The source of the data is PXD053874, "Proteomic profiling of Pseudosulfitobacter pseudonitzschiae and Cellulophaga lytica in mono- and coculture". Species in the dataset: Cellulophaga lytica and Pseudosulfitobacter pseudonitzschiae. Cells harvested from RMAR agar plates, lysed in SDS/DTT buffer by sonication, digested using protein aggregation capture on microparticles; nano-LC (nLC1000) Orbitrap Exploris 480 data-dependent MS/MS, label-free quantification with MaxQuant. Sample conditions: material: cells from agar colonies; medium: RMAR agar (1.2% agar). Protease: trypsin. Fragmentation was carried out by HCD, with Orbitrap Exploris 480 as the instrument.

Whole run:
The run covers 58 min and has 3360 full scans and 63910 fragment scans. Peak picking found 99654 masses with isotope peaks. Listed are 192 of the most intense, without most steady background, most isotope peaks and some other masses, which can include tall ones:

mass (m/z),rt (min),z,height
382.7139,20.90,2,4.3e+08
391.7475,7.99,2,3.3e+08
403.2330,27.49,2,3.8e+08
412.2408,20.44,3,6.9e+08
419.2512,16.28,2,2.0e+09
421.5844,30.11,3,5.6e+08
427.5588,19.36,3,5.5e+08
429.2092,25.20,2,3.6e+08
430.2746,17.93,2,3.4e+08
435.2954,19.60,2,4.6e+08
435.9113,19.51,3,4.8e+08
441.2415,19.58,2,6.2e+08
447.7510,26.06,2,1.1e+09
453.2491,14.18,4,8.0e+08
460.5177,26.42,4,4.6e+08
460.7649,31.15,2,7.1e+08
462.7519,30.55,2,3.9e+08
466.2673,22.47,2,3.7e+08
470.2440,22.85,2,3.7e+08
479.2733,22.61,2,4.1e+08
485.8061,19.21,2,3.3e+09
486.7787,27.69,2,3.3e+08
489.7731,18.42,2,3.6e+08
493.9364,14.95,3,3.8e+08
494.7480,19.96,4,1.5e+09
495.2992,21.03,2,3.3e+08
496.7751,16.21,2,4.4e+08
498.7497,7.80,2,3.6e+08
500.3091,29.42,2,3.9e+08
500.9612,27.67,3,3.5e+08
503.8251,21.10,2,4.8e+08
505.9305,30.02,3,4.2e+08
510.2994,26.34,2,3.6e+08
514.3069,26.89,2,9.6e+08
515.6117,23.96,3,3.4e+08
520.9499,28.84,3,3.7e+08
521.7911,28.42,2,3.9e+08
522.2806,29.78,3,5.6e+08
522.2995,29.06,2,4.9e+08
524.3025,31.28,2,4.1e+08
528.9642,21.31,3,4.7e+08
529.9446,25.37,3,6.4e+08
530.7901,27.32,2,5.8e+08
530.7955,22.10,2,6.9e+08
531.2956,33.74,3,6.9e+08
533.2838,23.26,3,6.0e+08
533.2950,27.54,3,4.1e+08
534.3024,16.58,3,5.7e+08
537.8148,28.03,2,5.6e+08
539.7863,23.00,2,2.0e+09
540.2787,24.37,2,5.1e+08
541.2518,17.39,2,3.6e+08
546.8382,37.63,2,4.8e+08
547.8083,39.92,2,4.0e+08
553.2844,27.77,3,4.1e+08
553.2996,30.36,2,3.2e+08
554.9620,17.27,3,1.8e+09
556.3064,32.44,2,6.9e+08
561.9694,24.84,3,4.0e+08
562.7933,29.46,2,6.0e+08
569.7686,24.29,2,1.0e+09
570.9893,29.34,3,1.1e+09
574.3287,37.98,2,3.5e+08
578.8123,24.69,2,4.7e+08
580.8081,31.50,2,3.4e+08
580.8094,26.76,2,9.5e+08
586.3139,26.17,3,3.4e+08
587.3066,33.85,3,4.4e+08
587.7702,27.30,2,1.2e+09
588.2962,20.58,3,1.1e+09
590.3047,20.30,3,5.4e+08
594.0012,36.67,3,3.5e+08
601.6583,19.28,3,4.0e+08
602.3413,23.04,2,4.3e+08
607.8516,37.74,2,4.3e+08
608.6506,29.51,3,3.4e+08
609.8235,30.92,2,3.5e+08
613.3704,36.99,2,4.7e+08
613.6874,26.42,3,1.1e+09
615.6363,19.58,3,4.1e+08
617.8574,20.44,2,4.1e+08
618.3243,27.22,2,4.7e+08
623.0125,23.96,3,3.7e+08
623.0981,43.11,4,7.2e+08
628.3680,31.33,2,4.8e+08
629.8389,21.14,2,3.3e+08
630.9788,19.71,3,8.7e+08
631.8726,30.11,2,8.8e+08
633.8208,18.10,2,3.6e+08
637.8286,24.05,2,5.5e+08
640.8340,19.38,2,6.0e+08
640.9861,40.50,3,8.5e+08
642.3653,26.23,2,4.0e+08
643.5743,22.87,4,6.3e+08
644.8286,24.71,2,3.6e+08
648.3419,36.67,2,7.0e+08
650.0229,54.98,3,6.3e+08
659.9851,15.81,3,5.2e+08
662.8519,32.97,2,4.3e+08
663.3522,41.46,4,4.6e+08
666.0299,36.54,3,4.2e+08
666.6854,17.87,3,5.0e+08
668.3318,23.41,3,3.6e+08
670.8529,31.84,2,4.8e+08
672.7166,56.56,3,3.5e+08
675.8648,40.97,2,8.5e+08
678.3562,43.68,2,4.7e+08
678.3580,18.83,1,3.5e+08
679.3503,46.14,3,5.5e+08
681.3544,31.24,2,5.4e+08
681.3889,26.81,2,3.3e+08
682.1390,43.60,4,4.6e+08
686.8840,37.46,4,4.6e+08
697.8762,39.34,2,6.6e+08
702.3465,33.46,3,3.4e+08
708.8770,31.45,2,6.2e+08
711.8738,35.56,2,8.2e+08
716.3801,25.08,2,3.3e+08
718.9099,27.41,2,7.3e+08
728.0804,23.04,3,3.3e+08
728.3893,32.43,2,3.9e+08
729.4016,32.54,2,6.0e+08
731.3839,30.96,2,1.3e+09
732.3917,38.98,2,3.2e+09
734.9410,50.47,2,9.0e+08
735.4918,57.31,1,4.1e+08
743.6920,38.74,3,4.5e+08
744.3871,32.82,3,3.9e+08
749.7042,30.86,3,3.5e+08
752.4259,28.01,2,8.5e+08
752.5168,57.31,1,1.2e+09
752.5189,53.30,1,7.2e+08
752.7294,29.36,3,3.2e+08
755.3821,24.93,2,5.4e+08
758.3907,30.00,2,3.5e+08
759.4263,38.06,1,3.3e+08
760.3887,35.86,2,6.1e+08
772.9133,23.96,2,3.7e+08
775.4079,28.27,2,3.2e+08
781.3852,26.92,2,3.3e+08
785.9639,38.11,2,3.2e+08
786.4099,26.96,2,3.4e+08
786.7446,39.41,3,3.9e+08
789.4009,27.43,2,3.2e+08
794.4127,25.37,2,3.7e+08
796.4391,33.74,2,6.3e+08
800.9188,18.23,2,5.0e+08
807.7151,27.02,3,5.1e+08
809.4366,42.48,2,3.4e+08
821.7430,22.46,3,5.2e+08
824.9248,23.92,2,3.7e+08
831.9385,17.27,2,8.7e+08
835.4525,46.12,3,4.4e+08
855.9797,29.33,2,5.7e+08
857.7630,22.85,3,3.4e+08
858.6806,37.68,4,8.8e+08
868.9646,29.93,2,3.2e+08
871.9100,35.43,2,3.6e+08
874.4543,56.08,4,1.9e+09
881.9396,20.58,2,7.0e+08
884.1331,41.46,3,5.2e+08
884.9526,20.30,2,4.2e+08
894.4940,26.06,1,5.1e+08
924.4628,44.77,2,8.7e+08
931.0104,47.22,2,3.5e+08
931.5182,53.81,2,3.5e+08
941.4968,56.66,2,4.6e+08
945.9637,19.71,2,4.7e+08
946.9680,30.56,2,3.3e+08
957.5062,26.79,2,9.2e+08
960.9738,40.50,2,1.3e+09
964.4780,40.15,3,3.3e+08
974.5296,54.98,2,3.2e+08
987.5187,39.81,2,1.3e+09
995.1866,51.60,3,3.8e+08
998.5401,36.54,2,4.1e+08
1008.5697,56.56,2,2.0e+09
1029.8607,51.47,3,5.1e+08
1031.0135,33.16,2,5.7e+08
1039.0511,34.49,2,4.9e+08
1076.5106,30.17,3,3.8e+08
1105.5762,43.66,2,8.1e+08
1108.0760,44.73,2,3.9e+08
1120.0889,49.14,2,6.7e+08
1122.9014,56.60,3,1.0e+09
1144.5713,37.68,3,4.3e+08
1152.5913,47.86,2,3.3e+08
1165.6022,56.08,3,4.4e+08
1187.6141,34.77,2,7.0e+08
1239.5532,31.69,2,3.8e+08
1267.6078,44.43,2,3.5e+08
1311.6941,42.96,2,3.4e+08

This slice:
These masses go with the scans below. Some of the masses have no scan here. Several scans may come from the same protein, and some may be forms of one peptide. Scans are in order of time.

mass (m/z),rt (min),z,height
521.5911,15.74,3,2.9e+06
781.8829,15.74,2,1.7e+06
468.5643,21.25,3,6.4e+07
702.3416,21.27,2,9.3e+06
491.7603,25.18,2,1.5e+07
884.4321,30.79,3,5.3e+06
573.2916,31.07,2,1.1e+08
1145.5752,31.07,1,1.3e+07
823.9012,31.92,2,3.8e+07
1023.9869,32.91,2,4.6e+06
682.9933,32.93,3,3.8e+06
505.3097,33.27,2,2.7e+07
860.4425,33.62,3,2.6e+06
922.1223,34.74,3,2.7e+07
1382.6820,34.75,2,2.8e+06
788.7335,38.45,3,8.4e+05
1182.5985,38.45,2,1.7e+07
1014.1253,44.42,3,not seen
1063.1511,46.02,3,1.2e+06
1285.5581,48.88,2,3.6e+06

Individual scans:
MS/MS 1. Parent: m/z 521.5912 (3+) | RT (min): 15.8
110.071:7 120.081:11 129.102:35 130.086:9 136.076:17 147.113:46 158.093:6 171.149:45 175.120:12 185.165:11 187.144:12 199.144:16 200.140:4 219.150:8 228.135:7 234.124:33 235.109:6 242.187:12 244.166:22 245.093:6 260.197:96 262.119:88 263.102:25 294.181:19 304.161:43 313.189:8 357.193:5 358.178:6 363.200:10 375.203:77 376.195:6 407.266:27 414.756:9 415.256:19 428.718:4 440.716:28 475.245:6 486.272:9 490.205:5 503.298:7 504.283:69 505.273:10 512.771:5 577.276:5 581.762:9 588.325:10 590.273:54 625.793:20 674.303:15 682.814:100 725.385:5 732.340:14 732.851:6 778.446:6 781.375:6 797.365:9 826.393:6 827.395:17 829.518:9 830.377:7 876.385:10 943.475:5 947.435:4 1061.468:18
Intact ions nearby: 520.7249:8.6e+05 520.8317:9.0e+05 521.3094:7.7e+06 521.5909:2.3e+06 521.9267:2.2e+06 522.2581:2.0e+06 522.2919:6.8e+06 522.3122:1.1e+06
Match: VVNAPSDGFTRDER [secure, 99%]
Source protein: TonB-dependent receptor plug (Celly_0667, F0RBA0)
Annotated peaks:
| m/z | ion |
|---|---|
| 682.814 | y12++ |
| 590.273 | y10++ |
| 171.149 | a2 |
| 304.161 | y2 |
| 440.716 | y7++ |
| 625.793 | y11++ |
| 199.144 | b2 |
| 674.303 | y12-NH3++ |
| 175.120 | y1 |
| 120.081 | imm(F) |
| 581.762 | y10-NH3++ |
| 313.189 | b3 |
| 158.093 | y1-NH3 |

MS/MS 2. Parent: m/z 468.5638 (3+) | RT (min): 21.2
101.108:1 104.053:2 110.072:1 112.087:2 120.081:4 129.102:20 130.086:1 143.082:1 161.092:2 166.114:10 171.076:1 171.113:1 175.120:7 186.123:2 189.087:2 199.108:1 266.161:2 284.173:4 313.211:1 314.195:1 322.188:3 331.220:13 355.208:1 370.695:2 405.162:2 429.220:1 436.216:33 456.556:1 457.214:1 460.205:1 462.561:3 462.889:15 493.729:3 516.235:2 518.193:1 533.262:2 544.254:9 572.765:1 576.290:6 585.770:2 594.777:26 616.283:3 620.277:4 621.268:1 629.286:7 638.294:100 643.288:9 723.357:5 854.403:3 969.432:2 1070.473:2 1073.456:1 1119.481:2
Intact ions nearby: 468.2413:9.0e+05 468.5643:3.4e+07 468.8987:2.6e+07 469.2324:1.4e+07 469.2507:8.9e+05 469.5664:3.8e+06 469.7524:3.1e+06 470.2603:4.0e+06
Match: KSTTDMFFDRR [secure, 99%]
Source protein: TonB-dependent receptor plug (Celly_0667, F0RBA0)
Annotated peaks:
| m/z | ion |
|---|---|
| 638.294 | y10++ |
| 436.216 | y6++ |
| 594.777 | y9++ |
| 462.889 | p-NH3+++ |
| 331.220 | y2 |
| 166.114 | y2++ |
| 544.254 | y8++ |
| 629.286 | y10-H2O++ |
| 175.120 | y1 |
| 576.290 | y4-NH3 |
| 723.357 | y5-NH3 |
| 120.081 | imm(F) |
| 493.729 | y7++ |
| 462.561 | p-H2O+++ |
| 854.403 | y6-NH3 |
| 969.432 | y7-NH3 |
| 1070.473 | y8-NH3 |
| 405.162 | internal-STTD |
| 370.695 | y5++ |
| 585.770 | y9-H2O++ |
| 189.087 | internal-ST |
| 112.087 | imm(R-NH3) |
| 104.053 | imm(M) |
| 161.092 | internal-ST-CO |
| 533.262 | b5 |
| 516.235 | b5-NH3 |
| 429.220 | y3-NH3 |
| 314.195 | y2-NH3 |
| 1073.456 | b9 |
| 313.211 | y2-H2O |
| 171.076 | internal-ST-H2O |
| 199.108 | b2-NH3 |
| 101.108 | a1 |

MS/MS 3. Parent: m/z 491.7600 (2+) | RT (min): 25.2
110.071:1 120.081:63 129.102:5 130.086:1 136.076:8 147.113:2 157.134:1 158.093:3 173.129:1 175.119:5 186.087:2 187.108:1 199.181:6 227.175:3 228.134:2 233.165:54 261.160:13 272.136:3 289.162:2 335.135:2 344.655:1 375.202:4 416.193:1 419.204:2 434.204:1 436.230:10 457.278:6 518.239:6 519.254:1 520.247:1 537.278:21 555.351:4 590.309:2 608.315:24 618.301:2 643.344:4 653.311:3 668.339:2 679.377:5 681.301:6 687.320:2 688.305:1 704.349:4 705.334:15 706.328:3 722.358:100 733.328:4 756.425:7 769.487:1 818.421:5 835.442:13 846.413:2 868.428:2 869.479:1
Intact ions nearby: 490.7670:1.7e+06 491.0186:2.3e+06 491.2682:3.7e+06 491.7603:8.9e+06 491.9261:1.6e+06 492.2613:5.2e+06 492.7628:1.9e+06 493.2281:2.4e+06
Match: FLNATFNR [secure, 99%]
Source protein: TonB-dependent receptor plug (Celly_0667, F0RBA0)
Annotated peaks:
| m/z | ion |
|---|---|
| 722.358 | y6 |
| 120.081 | imm(F) |
| 233.165 | a2 |
| 608.315 | y5 |
| 537.278 | y4 |
| 705.334 | y6-NH3 |
| 835.442 | y7 |
| 261.160 | b2 |
| 436.230 | y3 |
| 175.119 | y1 |
| 818.421 | y7-NH3 |
| 375.202 | b3 |
| 704.349 | y6-H2O |
| 272.136 | y2-NH3 |
| 158.093 | y1-NH3 |
| 228.134 | internal-LN |
| 186.087 | internal-NA |
| 289.162 | y2 |
| 419.204 | y3-NH3 |
| 590.309 | y5-H2O |
| 520.247 | y4-NH3 |
| 434.204 | internal-NATF |

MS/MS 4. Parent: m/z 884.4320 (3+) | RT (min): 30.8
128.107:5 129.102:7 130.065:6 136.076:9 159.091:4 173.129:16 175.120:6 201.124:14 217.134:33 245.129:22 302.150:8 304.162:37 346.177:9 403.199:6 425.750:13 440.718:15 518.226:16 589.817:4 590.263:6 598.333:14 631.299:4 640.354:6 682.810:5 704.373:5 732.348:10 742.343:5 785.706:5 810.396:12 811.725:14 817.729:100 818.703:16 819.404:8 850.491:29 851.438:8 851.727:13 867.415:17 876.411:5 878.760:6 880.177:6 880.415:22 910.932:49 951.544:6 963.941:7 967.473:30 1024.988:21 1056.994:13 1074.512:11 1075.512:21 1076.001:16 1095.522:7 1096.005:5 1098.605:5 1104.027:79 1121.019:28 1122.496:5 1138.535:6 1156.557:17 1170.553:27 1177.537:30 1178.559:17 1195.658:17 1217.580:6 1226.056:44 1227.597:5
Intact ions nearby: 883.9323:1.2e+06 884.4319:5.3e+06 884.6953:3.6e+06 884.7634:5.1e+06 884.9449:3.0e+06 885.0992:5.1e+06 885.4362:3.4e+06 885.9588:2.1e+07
Relative to scan 1, this peptide measures about 1088.52 Da heavier. Recurring here: scan 1's y1, y2, y7++ and y12++.
Match: VTPFGTDISNGVVNAPSDGFTRDER [secure, 99%]
Source protein: TonB-dependent receptor plug (Celly_0667, F0RBA0)
Annotated peaks:
| m/z | ion |
|---|---|
| 817.729 | y23+++ |
| 1104.027 | y21++ |
| 910.932 | y17++ |
| 304.162 | y2 |
| 217.134 | internal-PF-CO |
| 967.473 | y18++ |
| 245.129 | internal-PF |
| 1024.988 | y19++ |
| 1075.512 | y20++ |
| 867.415 | y16++ |
| 518.226 | internal-PFGTD |
| 173.129 | a2 |
| 440.718 | y7++ |
| 201.124 | b2 |
| 810.396 | y15++ |
| 732.348 | y13++ |
| 346.177 | internal-TPF |
| 302.150 | internal-PFG |
| 403.199 | y6-H2O++ |
| 878.760 | p-NH3+++ |
| 1217.580 | y23-NH3++ |
| 175.120 | y1 |
| 682.810 | y12++ |

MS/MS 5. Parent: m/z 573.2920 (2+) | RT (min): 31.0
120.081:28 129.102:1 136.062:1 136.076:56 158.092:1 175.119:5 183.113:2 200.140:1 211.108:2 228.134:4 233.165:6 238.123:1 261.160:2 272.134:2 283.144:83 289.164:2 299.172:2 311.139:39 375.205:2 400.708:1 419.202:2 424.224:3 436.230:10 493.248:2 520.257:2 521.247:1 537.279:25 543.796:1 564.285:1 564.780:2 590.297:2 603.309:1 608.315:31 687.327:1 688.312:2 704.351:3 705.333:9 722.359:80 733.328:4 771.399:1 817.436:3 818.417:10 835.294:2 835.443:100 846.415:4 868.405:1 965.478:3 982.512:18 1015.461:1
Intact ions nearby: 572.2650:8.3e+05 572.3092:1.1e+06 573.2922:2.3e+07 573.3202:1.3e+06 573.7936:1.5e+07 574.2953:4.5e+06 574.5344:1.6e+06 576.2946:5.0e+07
Relative to scan 3, the neutral mass is about 163.06 Da heavier. Shared peaks include that scan's y1, y2, y3, y4, y5, y6 and y7. Shifted by that mass: scan 3's b2 to 424.224 (b3 here).
Match: YFLNATFNR [secure, 99%]
Source protein: TonB-dependent receptor plug (Celly_0667, F0RBA0)
Annotated peaks:
| m/z | ion |
|---|---|
| 835.443 | y7 |
| 283.144 | a2 |
| 722.359 | y6 |
| 136.076 | imm(Y) |
| 311.139 | b2 |
| 608.315 | y5 |
| 120.081 | imm(F) |
| 537.279 | y4 |
| 982.512 | y8 |
| 818.417 | y7-NH3 |
| 436.230 | y3 |
| 705.333 | y6-NH3 |
| 233.165 | internal-FL-CO |
| 175.119 | y1 |
| 228.134 | internal-LN |
| 424.224 | b3 |
| 817.436 | y7-H2O |
| 704.351 | y6-H2O |
| 965.478 | y8-NH3 |
| 289.164 | y2 |
| 261.160 | internal-FL |
| 272.134 | y2-NH3 |
| 299.172 | internal-LNA |
| 419.202 | y3-NH3 |
| 375.205 | internal-FLN |
| 520.257 | b4-H2O |
| 564.780 | p-NH3++ |
| 564.285 | p-H2O++ |
| 200.140 | internal-LN-CO |
| 158.092 | y1-NH3 |

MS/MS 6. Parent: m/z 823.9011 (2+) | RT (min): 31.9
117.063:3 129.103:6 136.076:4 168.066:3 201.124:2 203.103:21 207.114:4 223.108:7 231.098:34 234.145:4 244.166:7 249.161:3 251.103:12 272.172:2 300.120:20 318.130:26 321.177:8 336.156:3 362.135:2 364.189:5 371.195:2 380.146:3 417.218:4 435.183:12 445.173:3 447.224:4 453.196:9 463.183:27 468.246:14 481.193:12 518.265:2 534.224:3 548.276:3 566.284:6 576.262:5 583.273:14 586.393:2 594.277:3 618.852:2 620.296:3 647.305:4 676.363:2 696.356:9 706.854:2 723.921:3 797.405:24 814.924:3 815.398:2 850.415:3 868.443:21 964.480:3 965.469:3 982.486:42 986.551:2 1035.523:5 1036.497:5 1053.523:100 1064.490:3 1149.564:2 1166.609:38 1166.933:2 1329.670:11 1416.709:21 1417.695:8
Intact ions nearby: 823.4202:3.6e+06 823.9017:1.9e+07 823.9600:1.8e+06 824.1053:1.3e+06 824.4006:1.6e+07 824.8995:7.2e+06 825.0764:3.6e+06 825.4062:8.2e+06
Match: TESYIANATLDFSSK [secure, 99%]
Source protein: TonB-dependent receptor plug (Celly_0667, F0RBA0)
Annotated peaks:
| m/z | ion |
|---|---|
| 1053.523 | y10 |
| 982.486 | y9 |
| 1166.609 | y11 |
| 231.098 | b2 |
| 463.183 | b4-H2O |
| 318.130 | b3 |
| 797.405 | y7 |
| 1416.709 | y13 |
| 868.443 | y8 |
| 203.103 | a2 |
| 300.120 | b3-H2O |
| 583.273 | y5 |
| 468.246 | y4 |
| 251.103 | internal-SY |
| 481.193 | b4 |
| 1329.670 | y12 |
| 696.356 | y6 |
| 453.196 | a4 |
| 321.177 | y3 |
| 223.108 | internal-SY-CO |
| 129.103 | y1-H2O |
| 566.284 | a5 |
| 576.262 | b5-H2O |
| 1036.497 | y10-NH3 |
| 364.189 | internal-SYI |
| 136.076 | imm(Y) |
| 647.305 | b6-H2O |
| 234.145 | y2 |
| 594.277 | b5 |
| 380.146 | internal-ESY |
| 964.480 | y9-H2O |
| 362.135 | internal-ESY-H2O |
| 518.265 | y10-H2O++ |

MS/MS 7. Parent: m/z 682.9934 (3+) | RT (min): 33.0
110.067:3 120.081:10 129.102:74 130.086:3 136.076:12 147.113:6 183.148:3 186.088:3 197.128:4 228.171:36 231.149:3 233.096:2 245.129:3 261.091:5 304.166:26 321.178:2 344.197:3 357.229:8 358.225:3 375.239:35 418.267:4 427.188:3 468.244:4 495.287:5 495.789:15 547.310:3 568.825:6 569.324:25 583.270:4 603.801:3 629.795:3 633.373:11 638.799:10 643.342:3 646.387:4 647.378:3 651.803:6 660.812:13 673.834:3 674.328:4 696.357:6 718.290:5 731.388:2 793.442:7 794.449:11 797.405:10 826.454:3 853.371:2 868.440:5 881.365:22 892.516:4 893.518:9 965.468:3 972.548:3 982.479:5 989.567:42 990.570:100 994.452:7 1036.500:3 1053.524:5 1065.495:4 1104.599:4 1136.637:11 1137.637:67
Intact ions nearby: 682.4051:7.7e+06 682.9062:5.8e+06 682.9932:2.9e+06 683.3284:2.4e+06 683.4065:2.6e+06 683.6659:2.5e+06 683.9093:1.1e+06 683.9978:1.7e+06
Against scan 6, the neutral mass is about 400.17 Da heavier. The peaks in common include that scan's y3, y4, y5, y6, y7, y8, y9 and y10. Moved by the same mass: scan 6's b3 to 718.290 (b6 here), b4 to 881.365 (b7 here), b5 to 994.452 (b8 here).
Match: DERTESYIANATLDFSSK [secure, 99%]
Source protein: TonB-dependent receptor plug (Celly_0667, F0RBA0)
Annotated peaks:
| m/z | ion |
|---|---|
| 129.102 | y1-H2O |
| 881.365 | b7 |
| 136.076 | imm(Y) |
| 120.081 | imm(F) |
| 797.405 | y7 |
| 994.452 | b8 |
| 696.357 | y6 |
| 147.113 | y1 |
| 868.440 | y8 |
| 1053.524 | y10 |
| 982.479 | y9 |
| 718.290 | b6 |
| 1065.495 | b9 |
| 583.270 | y5 |
| 468.244 | y4 |
| 965.468 | y9-NH3 |
| 1036.500 | y10-NH3 |
| 130.086 | y1-NH3 |
| 321.178 | y3 |
| 853.371 | a7 |
Probable co-eluting peptide: VKFPVFVEASIK/2 at m/z 682.41, with b2 228.171, b3 375.239, y4 418.267, y5 547.310, y7 793.442, y8 892.516, y9 989.567, y10 1136.637

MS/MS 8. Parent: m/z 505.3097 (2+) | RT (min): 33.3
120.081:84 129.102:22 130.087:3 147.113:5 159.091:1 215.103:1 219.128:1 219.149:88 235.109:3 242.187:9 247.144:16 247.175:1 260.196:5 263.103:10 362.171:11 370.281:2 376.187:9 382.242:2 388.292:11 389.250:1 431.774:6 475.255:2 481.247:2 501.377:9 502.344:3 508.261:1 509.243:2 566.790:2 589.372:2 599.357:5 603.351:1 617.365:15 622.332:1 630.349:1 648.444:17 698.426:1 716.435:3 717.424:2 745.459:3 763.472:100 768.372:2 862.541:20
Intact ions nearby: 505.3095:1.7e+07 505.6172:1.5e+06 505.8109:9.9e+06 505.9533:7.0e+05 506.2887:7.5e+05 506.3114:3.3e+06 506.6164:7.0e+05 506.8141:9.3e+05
Match: FVDFLKLK [secure, 99%]
Source protein: TonB-dependent receptor plug (Celly_0667, F0RBA0)
Annotated peaks:
| m/z | ion |
|---|---|
| 763.472 | y6 |
| 219.149 | a2 |
| 120.081 | imm(F) |
| 129.102 | y1-H2O |
| 862.541 | y7 |
| 648.444 | y5 |
| 247.144 | b2 |
| 362.171 | b3 |
| 388.292 | y3 |
| 263.103 | internal-DF |
| 242.187 | y2-H2O |
| 501.377 | y4 |
| 376.187 | internal-DFL |
| 431.774 | y7++ |
| 147.113 | y1 |
| 260.196 | y2 |
| 130.087 | y1-NH3 |
| 745.459 | y6-H2O |
| 235.109 | internal-DF-CO |
| 481.247 | a4 |
| 382.242 | y6++ |
| 509.243 | b4 |
| 370.281 | y3-H2O |
| 475.255 | internal-VDFL |
| 215.103 | internal-VD |

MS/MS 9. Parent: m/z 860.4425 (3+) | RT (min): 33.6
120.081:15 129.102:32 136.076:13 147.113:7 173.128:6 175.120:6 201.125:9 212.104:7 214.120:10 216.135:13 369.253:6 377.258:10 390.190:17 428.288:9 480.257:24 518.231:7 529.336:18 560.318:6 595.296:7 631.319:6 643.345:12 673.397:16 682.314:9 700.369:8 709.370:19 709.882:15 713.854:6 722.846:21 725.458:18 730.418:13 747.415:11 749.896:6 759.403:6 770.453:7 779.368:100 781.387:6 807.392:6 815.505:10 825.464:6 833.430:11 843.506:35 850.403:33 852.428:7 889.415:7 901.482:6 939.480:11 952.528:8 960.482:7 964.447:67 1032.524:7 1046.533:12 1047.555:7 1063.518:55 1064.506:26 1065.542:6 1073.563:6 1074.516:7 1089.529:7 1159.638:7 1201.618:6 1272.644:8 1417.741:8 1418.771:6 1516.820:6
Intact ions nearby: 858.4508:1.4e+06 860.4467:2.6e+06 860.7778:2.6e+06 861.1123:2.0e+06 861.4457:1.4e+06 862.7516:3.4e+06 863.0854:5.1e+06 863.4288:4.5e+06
Match: SKLVTPFGTDISNGVVNAPSDGFTR [secure, 99%]
Source protein: TonB-dependent receptor plug (Celly_0667, F0RBA0)
Annotated peaks:
| m/z | ion |
|---|---|
| 779.368 | y7 |
| 964.447 | y9 |
| 1063.518 | y10 |
| 850.403 | y8 |
| 480.257 | y4 |
| 709.370 | b14++ |
| 529.336 | b5 |
| 390.190 | y7++ |
| 120.081 | imm(F) |
| 216.135 | b2 |
| 214.120 | internal-VN |
| 428.288 | b4 |
| 201.125 | internal-VT |
| 682.314 | y6 |
| 1417.741 | b14 |
| 700.369 | b14-H2O++ |
| 1159.638 | b11 |
| 1516.820 | b15 |
| 175.120 | y1 |
| 749.896 | b15-H2O++ |
| 173.128 | internal-VT-CO |

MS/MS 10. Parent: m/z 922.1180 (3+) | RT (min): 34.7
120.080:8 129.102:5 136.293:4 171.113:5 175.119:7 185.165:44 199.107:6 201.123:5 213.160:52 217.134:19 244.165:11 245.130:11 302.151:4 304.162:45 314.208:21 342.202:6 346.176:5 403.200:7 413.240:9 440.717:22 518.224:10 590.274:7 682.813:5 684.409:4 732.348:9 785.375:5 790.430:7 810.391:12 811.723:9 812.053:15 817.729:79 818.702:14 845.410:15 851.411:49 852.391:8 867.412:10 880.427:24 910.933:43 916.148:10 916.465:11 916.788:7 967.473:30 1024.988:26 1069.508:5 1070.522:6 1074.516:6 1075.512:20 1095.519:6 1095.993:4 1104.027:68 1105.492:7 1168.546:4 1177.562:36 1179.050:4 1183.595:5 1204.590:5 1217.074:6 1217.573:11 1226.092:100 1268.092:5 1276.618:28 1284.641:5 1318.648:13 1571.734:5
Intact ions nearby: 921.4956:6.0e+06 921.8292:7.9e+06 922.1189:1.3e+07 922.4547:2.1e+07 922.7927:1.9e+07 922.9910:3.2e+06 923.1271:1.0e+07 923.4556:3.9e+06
Relative to scan 4, the neutral mass is about 113.06 Da heavier. Shared peaks include that scan's y15++, y16++, y17++, y18++, y19++, y20++, y21++ and y23+++.
Match: LVTPFGTDISNGVVNAPSDGFTRDER [probable, 90%]
Source protein: TonB-dependent receptor plug (Celly_0667, F0RBA0)
Annotated peaks:
| m/z | ion |
|---|---|
| 1226.092 | y23++ |
| 817.729 | y23+++ |
| 1104.027 | y21++ |
| 213.160 | b2 |
| 851.411 | y24+++ |
| 304.162 | y2 |
| 185.165 | a2 |
| 910.933 | y17++ |
| 1177.562 | y22++ |
| 967.473 | y18++ |
| 1024.988 | y19++ |
| 880.427 | y7 |
| 440.717 | y7++ |
| 314.208 | b3 |
| 1075.512 | y20++ |
| 217.134 | internal-PF-CO |
| 810.391 | y15++ |
| 1217.573 | y23-NH3++ |
| 245.130 | internal-PF |
| 518.224 | internal-PFGTD |
| 867.412 | y16++ |
| 732.348 | y13++ |
| 120.080 | imm(F) |
| 403.200 | y6-H2O++ |
| 590.274 | y10++ |
| 175.119 | y1 |
| 199.107 | internal-TP |
| 1217.074 | y23-H2O++ |
| 1268.092 | y24-NH3++ |
| 682.813 | y12++ |
| 201.123 | internal-VT |
| 346.176 | internal-TPF |
| 171.113 | internal-TP-CO |
| 1284.641 | b13-NH3 |
| 302.151 | internal-PFG |
| 1168.546 | y22-H2O++ |

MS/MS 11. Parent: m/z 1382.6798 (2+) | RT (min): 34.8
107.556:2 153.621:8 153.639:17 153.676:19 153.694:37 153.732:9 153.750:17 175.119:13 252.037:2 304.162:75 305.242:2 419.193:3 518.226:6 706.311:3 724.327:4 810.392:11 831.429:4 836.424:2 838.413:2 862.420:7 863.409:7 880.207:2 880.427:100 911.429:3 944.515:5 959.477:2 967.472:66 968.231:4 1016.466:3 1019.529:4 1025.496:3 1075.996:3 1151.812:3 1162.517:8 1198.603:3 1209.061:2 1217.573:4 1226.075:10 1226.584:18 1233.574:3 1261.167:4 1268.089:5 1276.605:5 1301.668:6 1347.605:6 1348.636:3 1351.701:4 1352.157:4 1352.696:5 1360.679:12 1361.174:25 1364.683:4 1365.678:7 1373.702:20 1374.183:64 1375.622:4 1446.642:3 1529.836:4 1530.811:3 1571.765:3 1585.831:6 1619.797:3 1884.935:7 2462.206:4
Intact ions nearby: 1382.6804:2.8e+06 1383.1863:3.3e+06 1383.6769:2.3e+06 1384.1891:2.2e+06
The same neutral mass as scan 10, in a different charge state and at about the same time. The peaks in common include scan 10's y1, y2, y7, y15++, y18++ and y23++.
Match: LVTPFGTDISNGVVNAPSDGFTRDER [probable, 90%]
Source protein: TonB-dependent receptor plug (Celly_0667, F0RBA0)
Annotated peaks:
| m/z | ion |
|---|---|
| 880.427 | y7 |
| 304.162 | y2 |
| 967.472 | y18++ |
| 1374.183 | p-NH3++ |
| 1226.584 | y23++ M+1 |
| 175.119 | y1 |
| 810.392 | y15++ |
| 1226.075 | y23++ |
| 1162.517 | y10-NH3 |
| 1884.935 | b19 |
| 862.420 | y7-H2O |
| 863.409 | y7-NH3 |
| 1301.668 | b13 |
| 1585.831 | b16 |
| 518.226 | internal-PFGTD |
| 1347.605 | y12-NH3 |
| 944.515 | b9 |
| 1268.089 | y24-NH3++ |
| 1276.605 | y24++ |
| 1217.573 | y23-NH3++ |
| 831.429 | b8 |
| 419.193 | y3 |
| 1446.642 | y13-NH3 |
| 1619.797 | y15 |
| 1016.466 | y19-NH3++ |

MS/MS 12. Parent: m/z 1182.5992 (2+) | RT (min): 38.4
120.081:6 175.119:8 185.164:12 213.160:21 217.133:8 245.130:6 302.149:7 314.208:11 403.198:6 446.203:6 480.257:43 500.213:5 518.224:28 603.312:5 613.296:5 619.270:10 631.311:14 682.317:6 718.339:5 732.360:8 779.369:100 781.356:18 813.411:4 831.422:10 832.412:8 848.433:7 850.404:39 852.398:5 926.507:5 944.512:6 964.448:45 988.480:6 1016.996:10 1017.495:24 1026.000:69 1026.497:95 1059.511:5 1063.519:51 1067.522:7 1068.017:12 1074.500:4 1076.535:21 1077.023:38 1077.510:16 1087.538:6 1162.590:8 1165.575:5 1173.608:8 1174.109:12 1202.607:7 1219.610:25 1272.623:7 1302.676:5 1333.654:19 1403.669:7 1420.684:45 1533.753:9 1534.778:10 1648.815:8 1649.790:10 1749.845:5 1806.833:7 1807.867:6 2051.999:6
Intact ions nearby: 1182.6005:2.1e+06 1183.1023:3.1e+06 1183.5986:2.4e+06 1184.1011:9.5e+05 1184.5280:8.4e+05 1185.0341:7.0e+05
Relative to scan 9, the neutral mass is about 215.12 Da lighter. Recurring here: that scan's y1, y4, y6, y7, y8, y9 and y10. Shifted by that mass: that scan's b4 to 213.160 (b2 here), b5 to 314.208 (b3 here), b11 to 944.512 (b9 here), b14 to 1202.607 (b12 here).
Match: LVTPFGTDISNGVVNAPSDGFTR [secure, 99%]
Source protein: TonB-dependent receptor plug (Celly_0667, F0RBA0)
Annotated peaks:
| m/z | ion |
|---|---|
| 779.369 | y7 |
| 1026.497 | y20++ M+1 |
| 1026.000 | y20++ |
| 1063.519 | y10 |
| 964.448 | y9 |
| 1420.684 | y14 |
| 480.257 | y4 |
| 850.404 | y8 |
| 518.224 | internal-PFGTD |
| 1219.610 | y12 |
| 1017.495 | y20-H2O++ M+1 |
| 213.160 | b2 |
| 1333.654 | y13 |
| 631.311 | internal-PFGTDI |
| 1068.017 | y21-NH3++ |
| 185.164 | a2 |
| 314.208 | b3 |
| 831.422 | b8 |
| 1016.996 | y20-H2O++ |
| 217.133 | internal-PF-CO |
| 175.119 | y1 |
| 1162.590 | y11 |
| 1067.522 | y21-H2O++ |
| 302.149 | internal-PFG |
| 1202.607 | b12 |
| 1403.669 | y14-NH3 |
| 944.512 | b9 |
| 403.198 | internal-TPFG |
| 120.081 | imm(F) |
| 245.130 | internal-PF |
| 682.317 | y6 |
| 926.507 | b9-H2O |
| 1749.845 | y17 |
| 813.411 | b8-H2O |

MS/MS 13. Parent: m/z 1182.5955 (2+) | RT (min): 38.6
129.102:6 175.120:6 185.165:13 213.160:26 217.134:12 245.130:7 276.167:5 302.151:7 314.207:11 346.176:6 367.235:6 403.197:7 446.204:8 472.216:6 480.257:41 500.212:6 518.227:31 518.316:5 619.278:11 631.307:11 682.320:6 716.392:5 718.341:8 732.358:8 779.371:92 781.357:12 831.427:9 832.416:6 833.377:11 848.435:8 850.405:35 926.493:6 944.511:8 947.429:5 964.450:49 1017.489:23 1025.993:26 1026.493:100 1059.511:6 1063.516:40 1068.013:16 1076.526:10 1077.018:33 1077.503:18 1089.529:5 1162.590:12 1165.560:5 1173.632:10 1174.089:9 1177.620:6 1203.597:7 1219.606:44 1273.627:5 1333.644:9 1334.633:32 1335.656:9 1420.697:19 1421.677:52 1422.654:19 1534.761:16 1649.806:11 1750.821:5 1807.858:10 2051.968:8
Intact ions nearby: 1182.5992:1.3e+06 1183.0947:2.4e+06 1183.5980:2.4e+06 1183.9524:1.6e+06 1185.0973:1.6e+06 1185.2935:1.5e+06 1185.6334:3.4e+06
Same precursor as scan 12 and at about the same time. Recurring here: that scan's y8, y9, y10, y11, y12, y13, y14 and y20++.
Match: LVTPFGTDISNGVVNAPSDGFTR [secure, 99%]
Source protein: TonB-dependent receptor plug (Celly_0667, F0RBA0)
Annotated peaks:
| m/z | ion |
|---|---|
| 779.371 | y7 |
| 964.450 | y9 |
| 1219.606 | y12 |
| 480.257 | y4 |
| 1063.516 | y10 |
| 850.405 | y8 |
| 518.227 | internal-PFGTD |
| 213.160 | b2 |
| 1025.993 | y20++ |
| 1017.489 | y20-NH3++ |
| 1420.697 | y14 |
| 1068.013 | y21-NH3++ |
| 185.165 | a2 |
| 217.134 | internal-PF-CO |
| 1162.590 | y11 |
| 833.377 | y8-NH3 |
| 314.207 | b3 |
| 631.307 | internal-PFGTDI |
| 1076.526 | y21++ |
| 1174.089 | p-NH3++ |
| 831.427 | b8 |
| 1333.644 | y13 |
| 944.511 | b9 |
| 403.197 | internal-TPFG |
| 245.130 | internal-PF |
| 302.151 | internal-PFG |
| 175.120 | y1 |
| 926.493 | b9-H2O |
| 682.320 | y6 |
| 346.176 | internal-TPF |
| 947.429 | y9-NH3 |
| 276.167 | y2 |
| 716.392 | b7 |

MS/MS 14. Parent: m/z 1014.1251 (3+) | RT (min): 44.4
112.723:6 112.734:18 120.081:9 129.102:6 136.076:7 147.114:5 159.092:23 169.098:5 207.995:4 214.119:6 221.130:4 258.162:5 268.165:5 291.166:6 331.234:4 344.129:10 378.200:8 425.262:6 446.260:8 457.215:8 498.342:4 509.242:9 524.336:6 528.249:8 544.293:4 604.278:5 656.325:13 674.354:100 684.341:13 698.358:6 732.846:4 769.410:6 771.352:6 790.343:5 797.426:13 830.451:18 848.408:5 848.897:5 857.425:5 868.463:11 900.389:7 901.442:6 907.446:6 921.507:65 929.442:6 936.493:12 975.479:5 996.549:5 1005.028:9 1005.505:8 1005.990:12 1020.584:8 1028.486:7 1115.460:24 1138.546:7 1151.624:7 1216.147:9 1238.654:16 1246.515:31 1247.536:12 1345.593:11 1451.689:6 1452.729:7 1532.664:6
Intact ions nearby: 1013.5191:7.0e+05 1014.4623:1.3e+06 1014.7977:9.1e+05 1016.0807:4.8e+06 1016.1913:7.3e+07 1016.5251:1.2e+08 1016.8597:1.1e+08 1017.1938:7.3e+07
Match: VNEKWGNFYSVGGAWVMSQEDFMSGSK [probable, 90%]
Source protein: TonB-dependent receptor plug (Celly_0667, F0RBA0)
Annotated peaks:
| m/z | ion |
|---|---|
| 1246.515 | y11 |
| 1115.460 | y10 |
| 159.092 | imm(W) |
| 656.325 | y6 |
| 1345.593 | y12 |
| 120.081 | imm(F) |
| 509.242 | y5 |
| 378.200 | y4 |
| 900.389 | y8 |
| 136.076 | imm(Y) |
| 1138.546 | b9 |
| 291.166 | y3 |
| 129.102 | y1-H2O |
| 771.352 | y7 |
| 214.119 | b2 |
| 975.479 | b8 |
| 848.408 | b15++ |
| 604.278 | b10-H2O++ |
| 147.114 | y1 |

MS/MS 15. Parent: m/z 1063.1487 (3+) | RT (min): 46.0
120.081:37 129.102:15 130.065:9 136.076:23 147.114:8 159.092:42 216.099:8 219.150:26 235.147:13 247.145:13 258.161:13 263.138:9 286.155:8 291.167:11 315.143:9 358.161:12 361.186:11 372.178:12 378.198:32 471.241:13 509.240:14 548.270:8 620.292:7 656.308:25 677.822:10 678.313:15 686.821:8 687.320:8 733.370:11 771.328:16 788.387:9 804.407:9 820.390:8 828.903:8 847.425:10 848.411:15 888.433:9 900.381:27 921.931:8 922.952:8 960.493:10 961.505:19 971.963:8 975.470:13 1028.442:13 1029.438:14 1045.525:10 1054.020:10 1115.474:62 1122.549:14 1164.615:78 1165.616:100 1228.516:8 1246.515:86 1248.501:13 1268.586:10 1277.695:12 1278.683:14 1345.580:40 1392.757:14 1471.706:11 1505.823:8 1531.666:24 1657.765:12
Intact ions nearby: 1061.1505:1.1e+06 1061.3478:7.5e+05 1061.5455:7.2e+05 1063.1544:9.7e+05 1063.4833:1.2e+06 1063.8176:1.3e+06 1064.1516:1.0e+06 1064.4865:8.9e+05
Against scan 14, this peptide measures about 147.07 Da heavier. Shared peaks include that scan's y1, y3, y4, y5, y8, y10, y11 and y12. Moved by the same mass, divided by the ion's charge: scan 14's b2 to 361.186 (b3 here), b8 to 1122.549 (b9 here), b15++ to 921.931 (b16++ here).
Match: FVNEKWGNFYSVGGAWVMSQEDFMSGSK [secure, 99%]
Source protein: TonB-dependent receptor plug (Celly_0667, F0RBA0)
Annotated peaks:
| m/z | ion |
|---|---|
| 1246.515 | y11 |
| 1115.474 | y10 |
| 159.092 | imm(W) |
| 1345.580 | y12 |
| 120.081 | imm(F) |
| 378.198 | y4 |
| 900.381 | y8 |
| 219.150 | a2 |
| 656.308 | y6 |
| 1531.666 | y13 |
| 136.076 | imm(Y) |
| 771.328 | y7 |
| 129.102 | y1-H2O |
| 678.313 | b11-NH3++ |
| 1029.438 | y9 M+1 |
| 509.240 | y5 |
| 1122.549 | b9 |
| 247.145 | b2 |
| 975.470 | b8 |
| 1028.442 | y9 |
| 258.161 | internal-WV-CO |
| 291.167 | y3 |
| 1471.706 | b12 |
| 361.186 | b3 |
| 677.822 | b11-H2O++ |
| 1268.586 | b10-NH3 |
| 804.407 | b6 |
| 315.143 | internal-GAW |
| 216.099 | internal-SQ |
| 286.155 | internal-WV |
| 147.114 | y1 |
| 820.390 | b15-NH3++ |
| 687.320 | b11++ M+1 |
| 1228.516 | y11-H2O |
| 921.931 | b16++ |
| 686.821 | b11++ |
| 828.903 | b15++ |

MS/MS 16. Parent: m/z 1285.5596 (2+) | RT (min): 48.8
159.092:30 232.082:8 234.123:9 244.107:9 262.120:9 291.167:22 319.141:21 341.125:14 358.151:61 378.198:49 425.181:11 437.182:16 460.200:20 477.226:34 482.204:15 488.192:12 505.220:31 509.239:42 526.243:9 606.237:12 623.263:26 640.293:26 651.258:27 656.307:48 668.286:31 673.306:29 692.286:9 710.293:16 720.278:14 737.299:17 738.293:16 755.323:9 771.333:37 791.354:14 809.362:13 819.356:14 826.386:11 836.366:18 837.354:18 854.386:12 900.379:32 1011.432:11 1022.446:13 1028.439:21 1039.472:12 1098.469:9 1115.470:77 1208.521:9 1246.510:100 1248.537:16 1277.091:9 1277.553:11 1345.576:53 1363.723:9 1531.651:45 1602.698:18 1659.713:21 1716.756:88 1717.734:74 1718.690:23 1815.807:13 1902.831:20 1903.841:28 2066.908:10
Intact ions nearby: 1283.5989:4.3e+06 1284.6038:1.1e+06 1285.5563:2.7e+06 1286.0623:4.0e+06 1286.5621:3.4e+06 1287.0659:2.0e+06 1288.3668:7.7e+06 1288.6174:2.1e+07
Compared with scan 14, this peptide measures about 470.25 Da lighter. The peaks in common include scan 14's y3, y4, y5, y8, y10, y11 and y12. Shifted by that mass: scan 14's b8 to 505.220 (b4 here), b9 to 668.286 (b5 here).
Match: WGNFYSVGGAWVMSQEDFMSGSK [secure, 99%]
Source protein: TonB-dependent receptor plug (Celly_0667, F0RBA0)
Annotated peaks:
| m/z | ion |
|---|---|
| 1246.510 | y11 |
| 1716.756 | y16 |
| 1115.470 | y10 |
| 358.151 | b3 |
| 1345.576 | y12 |
| 378.198 | y4 |
| 656.307 | y6 |
| 1531.651 | y13 |
| 509.239 | y5 |
| 771.333 | y7 |
| 477.226 | a4 |
| 900.379 | y8 |
| 668.286 | b5 |
| 505.220 | b4 |
| 159.092 | imm(W) |
| 1903.841 | y18 M+1 |
| 651.258 | b5-NH3 |
| 640.293 | a5 |
| 291.167 | y3 |
| 1659.713 | y15 |
| 319.141 | internal-GNF |
| 1028.439 | y9 |
| 1902.831 | y18 |
| 1602.698 | y14 |
| 836.366 | b7-H2O |
| 837.354 | b7-NH3 |
| 737.299 | b6-H2O |
| 738.293 | b6-NH3 |
| 482.204 | internal-GNFY |
| 341.125 | b3-NH3 |
| 1815.807 | y17 |
| 1022.446 | b10-NH3 |
| 854.386 | b7 |
| 1039.472 | b10 |
| 488.192 | b4-NH3 |
| 425.181 | internal-NFY |
| 826.386 | a7 |
| 755.323 | b6 |
| 262.120 | internal-NF |
| 234.123 | internal-NF-CO |
| 244.107 | b2 |
| 1208.521 | b11-NH3 |
| 1098.469 | y20-NH3++ |

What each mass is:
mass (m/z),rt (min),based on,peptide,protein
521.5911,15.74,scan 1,VVNAPSDGFTRDER,TonB-dependent receptor plug (F0RBA0)
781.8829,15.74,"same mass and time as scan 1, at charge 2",VVNAPSDGFTRDER,TonB-dependent receptor plug (F0RBA0)
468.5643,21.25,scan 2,KSTTDMFFDRR,TonB-dependent receptor plug (F0RBA0)
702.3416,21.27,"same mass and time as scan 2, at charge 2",KSTTDMFFDRR,TonB-dependent receptor plug (F0RBA0)
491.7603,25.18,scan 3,FLNATFNR,TonB-dependent receptor plug (F0RBA0)
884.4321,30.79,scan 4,VTPFGTDISNGVVNAPSDGFTRDER,TonB-dependent receptor plug (F0RBA0)
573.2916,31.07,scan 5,YFLNATFNR,TonB-dependent receptor plug (F0RBA0)
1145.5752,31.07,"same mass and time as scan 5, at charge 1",YFLNATFNR,TonB-dependent receptor plug (F0RBA0)
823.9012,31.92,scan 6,TESYIANATLDFSSK,TonB-dependent receptor plug (F0RBA0)
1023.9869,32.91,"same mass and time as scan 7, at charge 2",DERTESYIANATLDFSSK,TonB-dependent receptor plug (F0RBA0)
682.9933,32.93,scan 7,DERTESYIANATLDFSSK,TonB-dependent receptor plug (F0RBA0)
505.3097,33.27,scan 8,FVDFLKLK,TonB-dependent receptor plug (F0RBA0)
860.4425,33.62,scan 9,SKLVTPFGTDISNGVVNAPSDGFTR,TonB-dependent receptor plug (F0RBA0)
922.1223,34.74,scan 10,LVTPFGTDISNGVVNAPSDGFTRDER,TonB-dependent receptor plug (F0RBA0)
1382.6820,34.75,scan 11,LVTPFGTDISNGVVNAPSDGFTRDER,TonB-dependent receptor plug (F0RBA0)
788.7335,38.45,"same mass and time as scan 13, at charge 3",LVTPFGTDISNGVVNAPSDGFTR,TonB-dependent receptor plug (F0RBA0)
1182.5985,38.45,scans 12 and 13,LVTPFGTDISNGVVNAPSDGFTR,TonB-dependent receptor plug (F0RBA0)
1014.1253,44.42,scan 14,VNEKWGNFYSVGGAWVMSQEDFMSGSK,TonB-dependent receptor plug (F0RBA0)
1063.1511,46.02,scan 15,FVNEKWGNFYSVGGAWVMSQEDFMSGSK,TonB-dependent receptor plug (F0RBA0)
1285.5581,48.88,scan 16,WGNFYSVGGAWVMSQEDFMSGSK,TonB-dependent receptor plug (F0RBA0)

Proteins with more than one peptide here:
- Scans 1, 2, 3, 4, 5, 6, 7, 8, 9, 10, 11, 12, 13, 14, 15 and 16: 14 peptides of TonB-dependent receptor plug (Celly_0667, F0RBA0). These scans cover residues 591-642, 648-683 and 759-769 of its 1087 residues.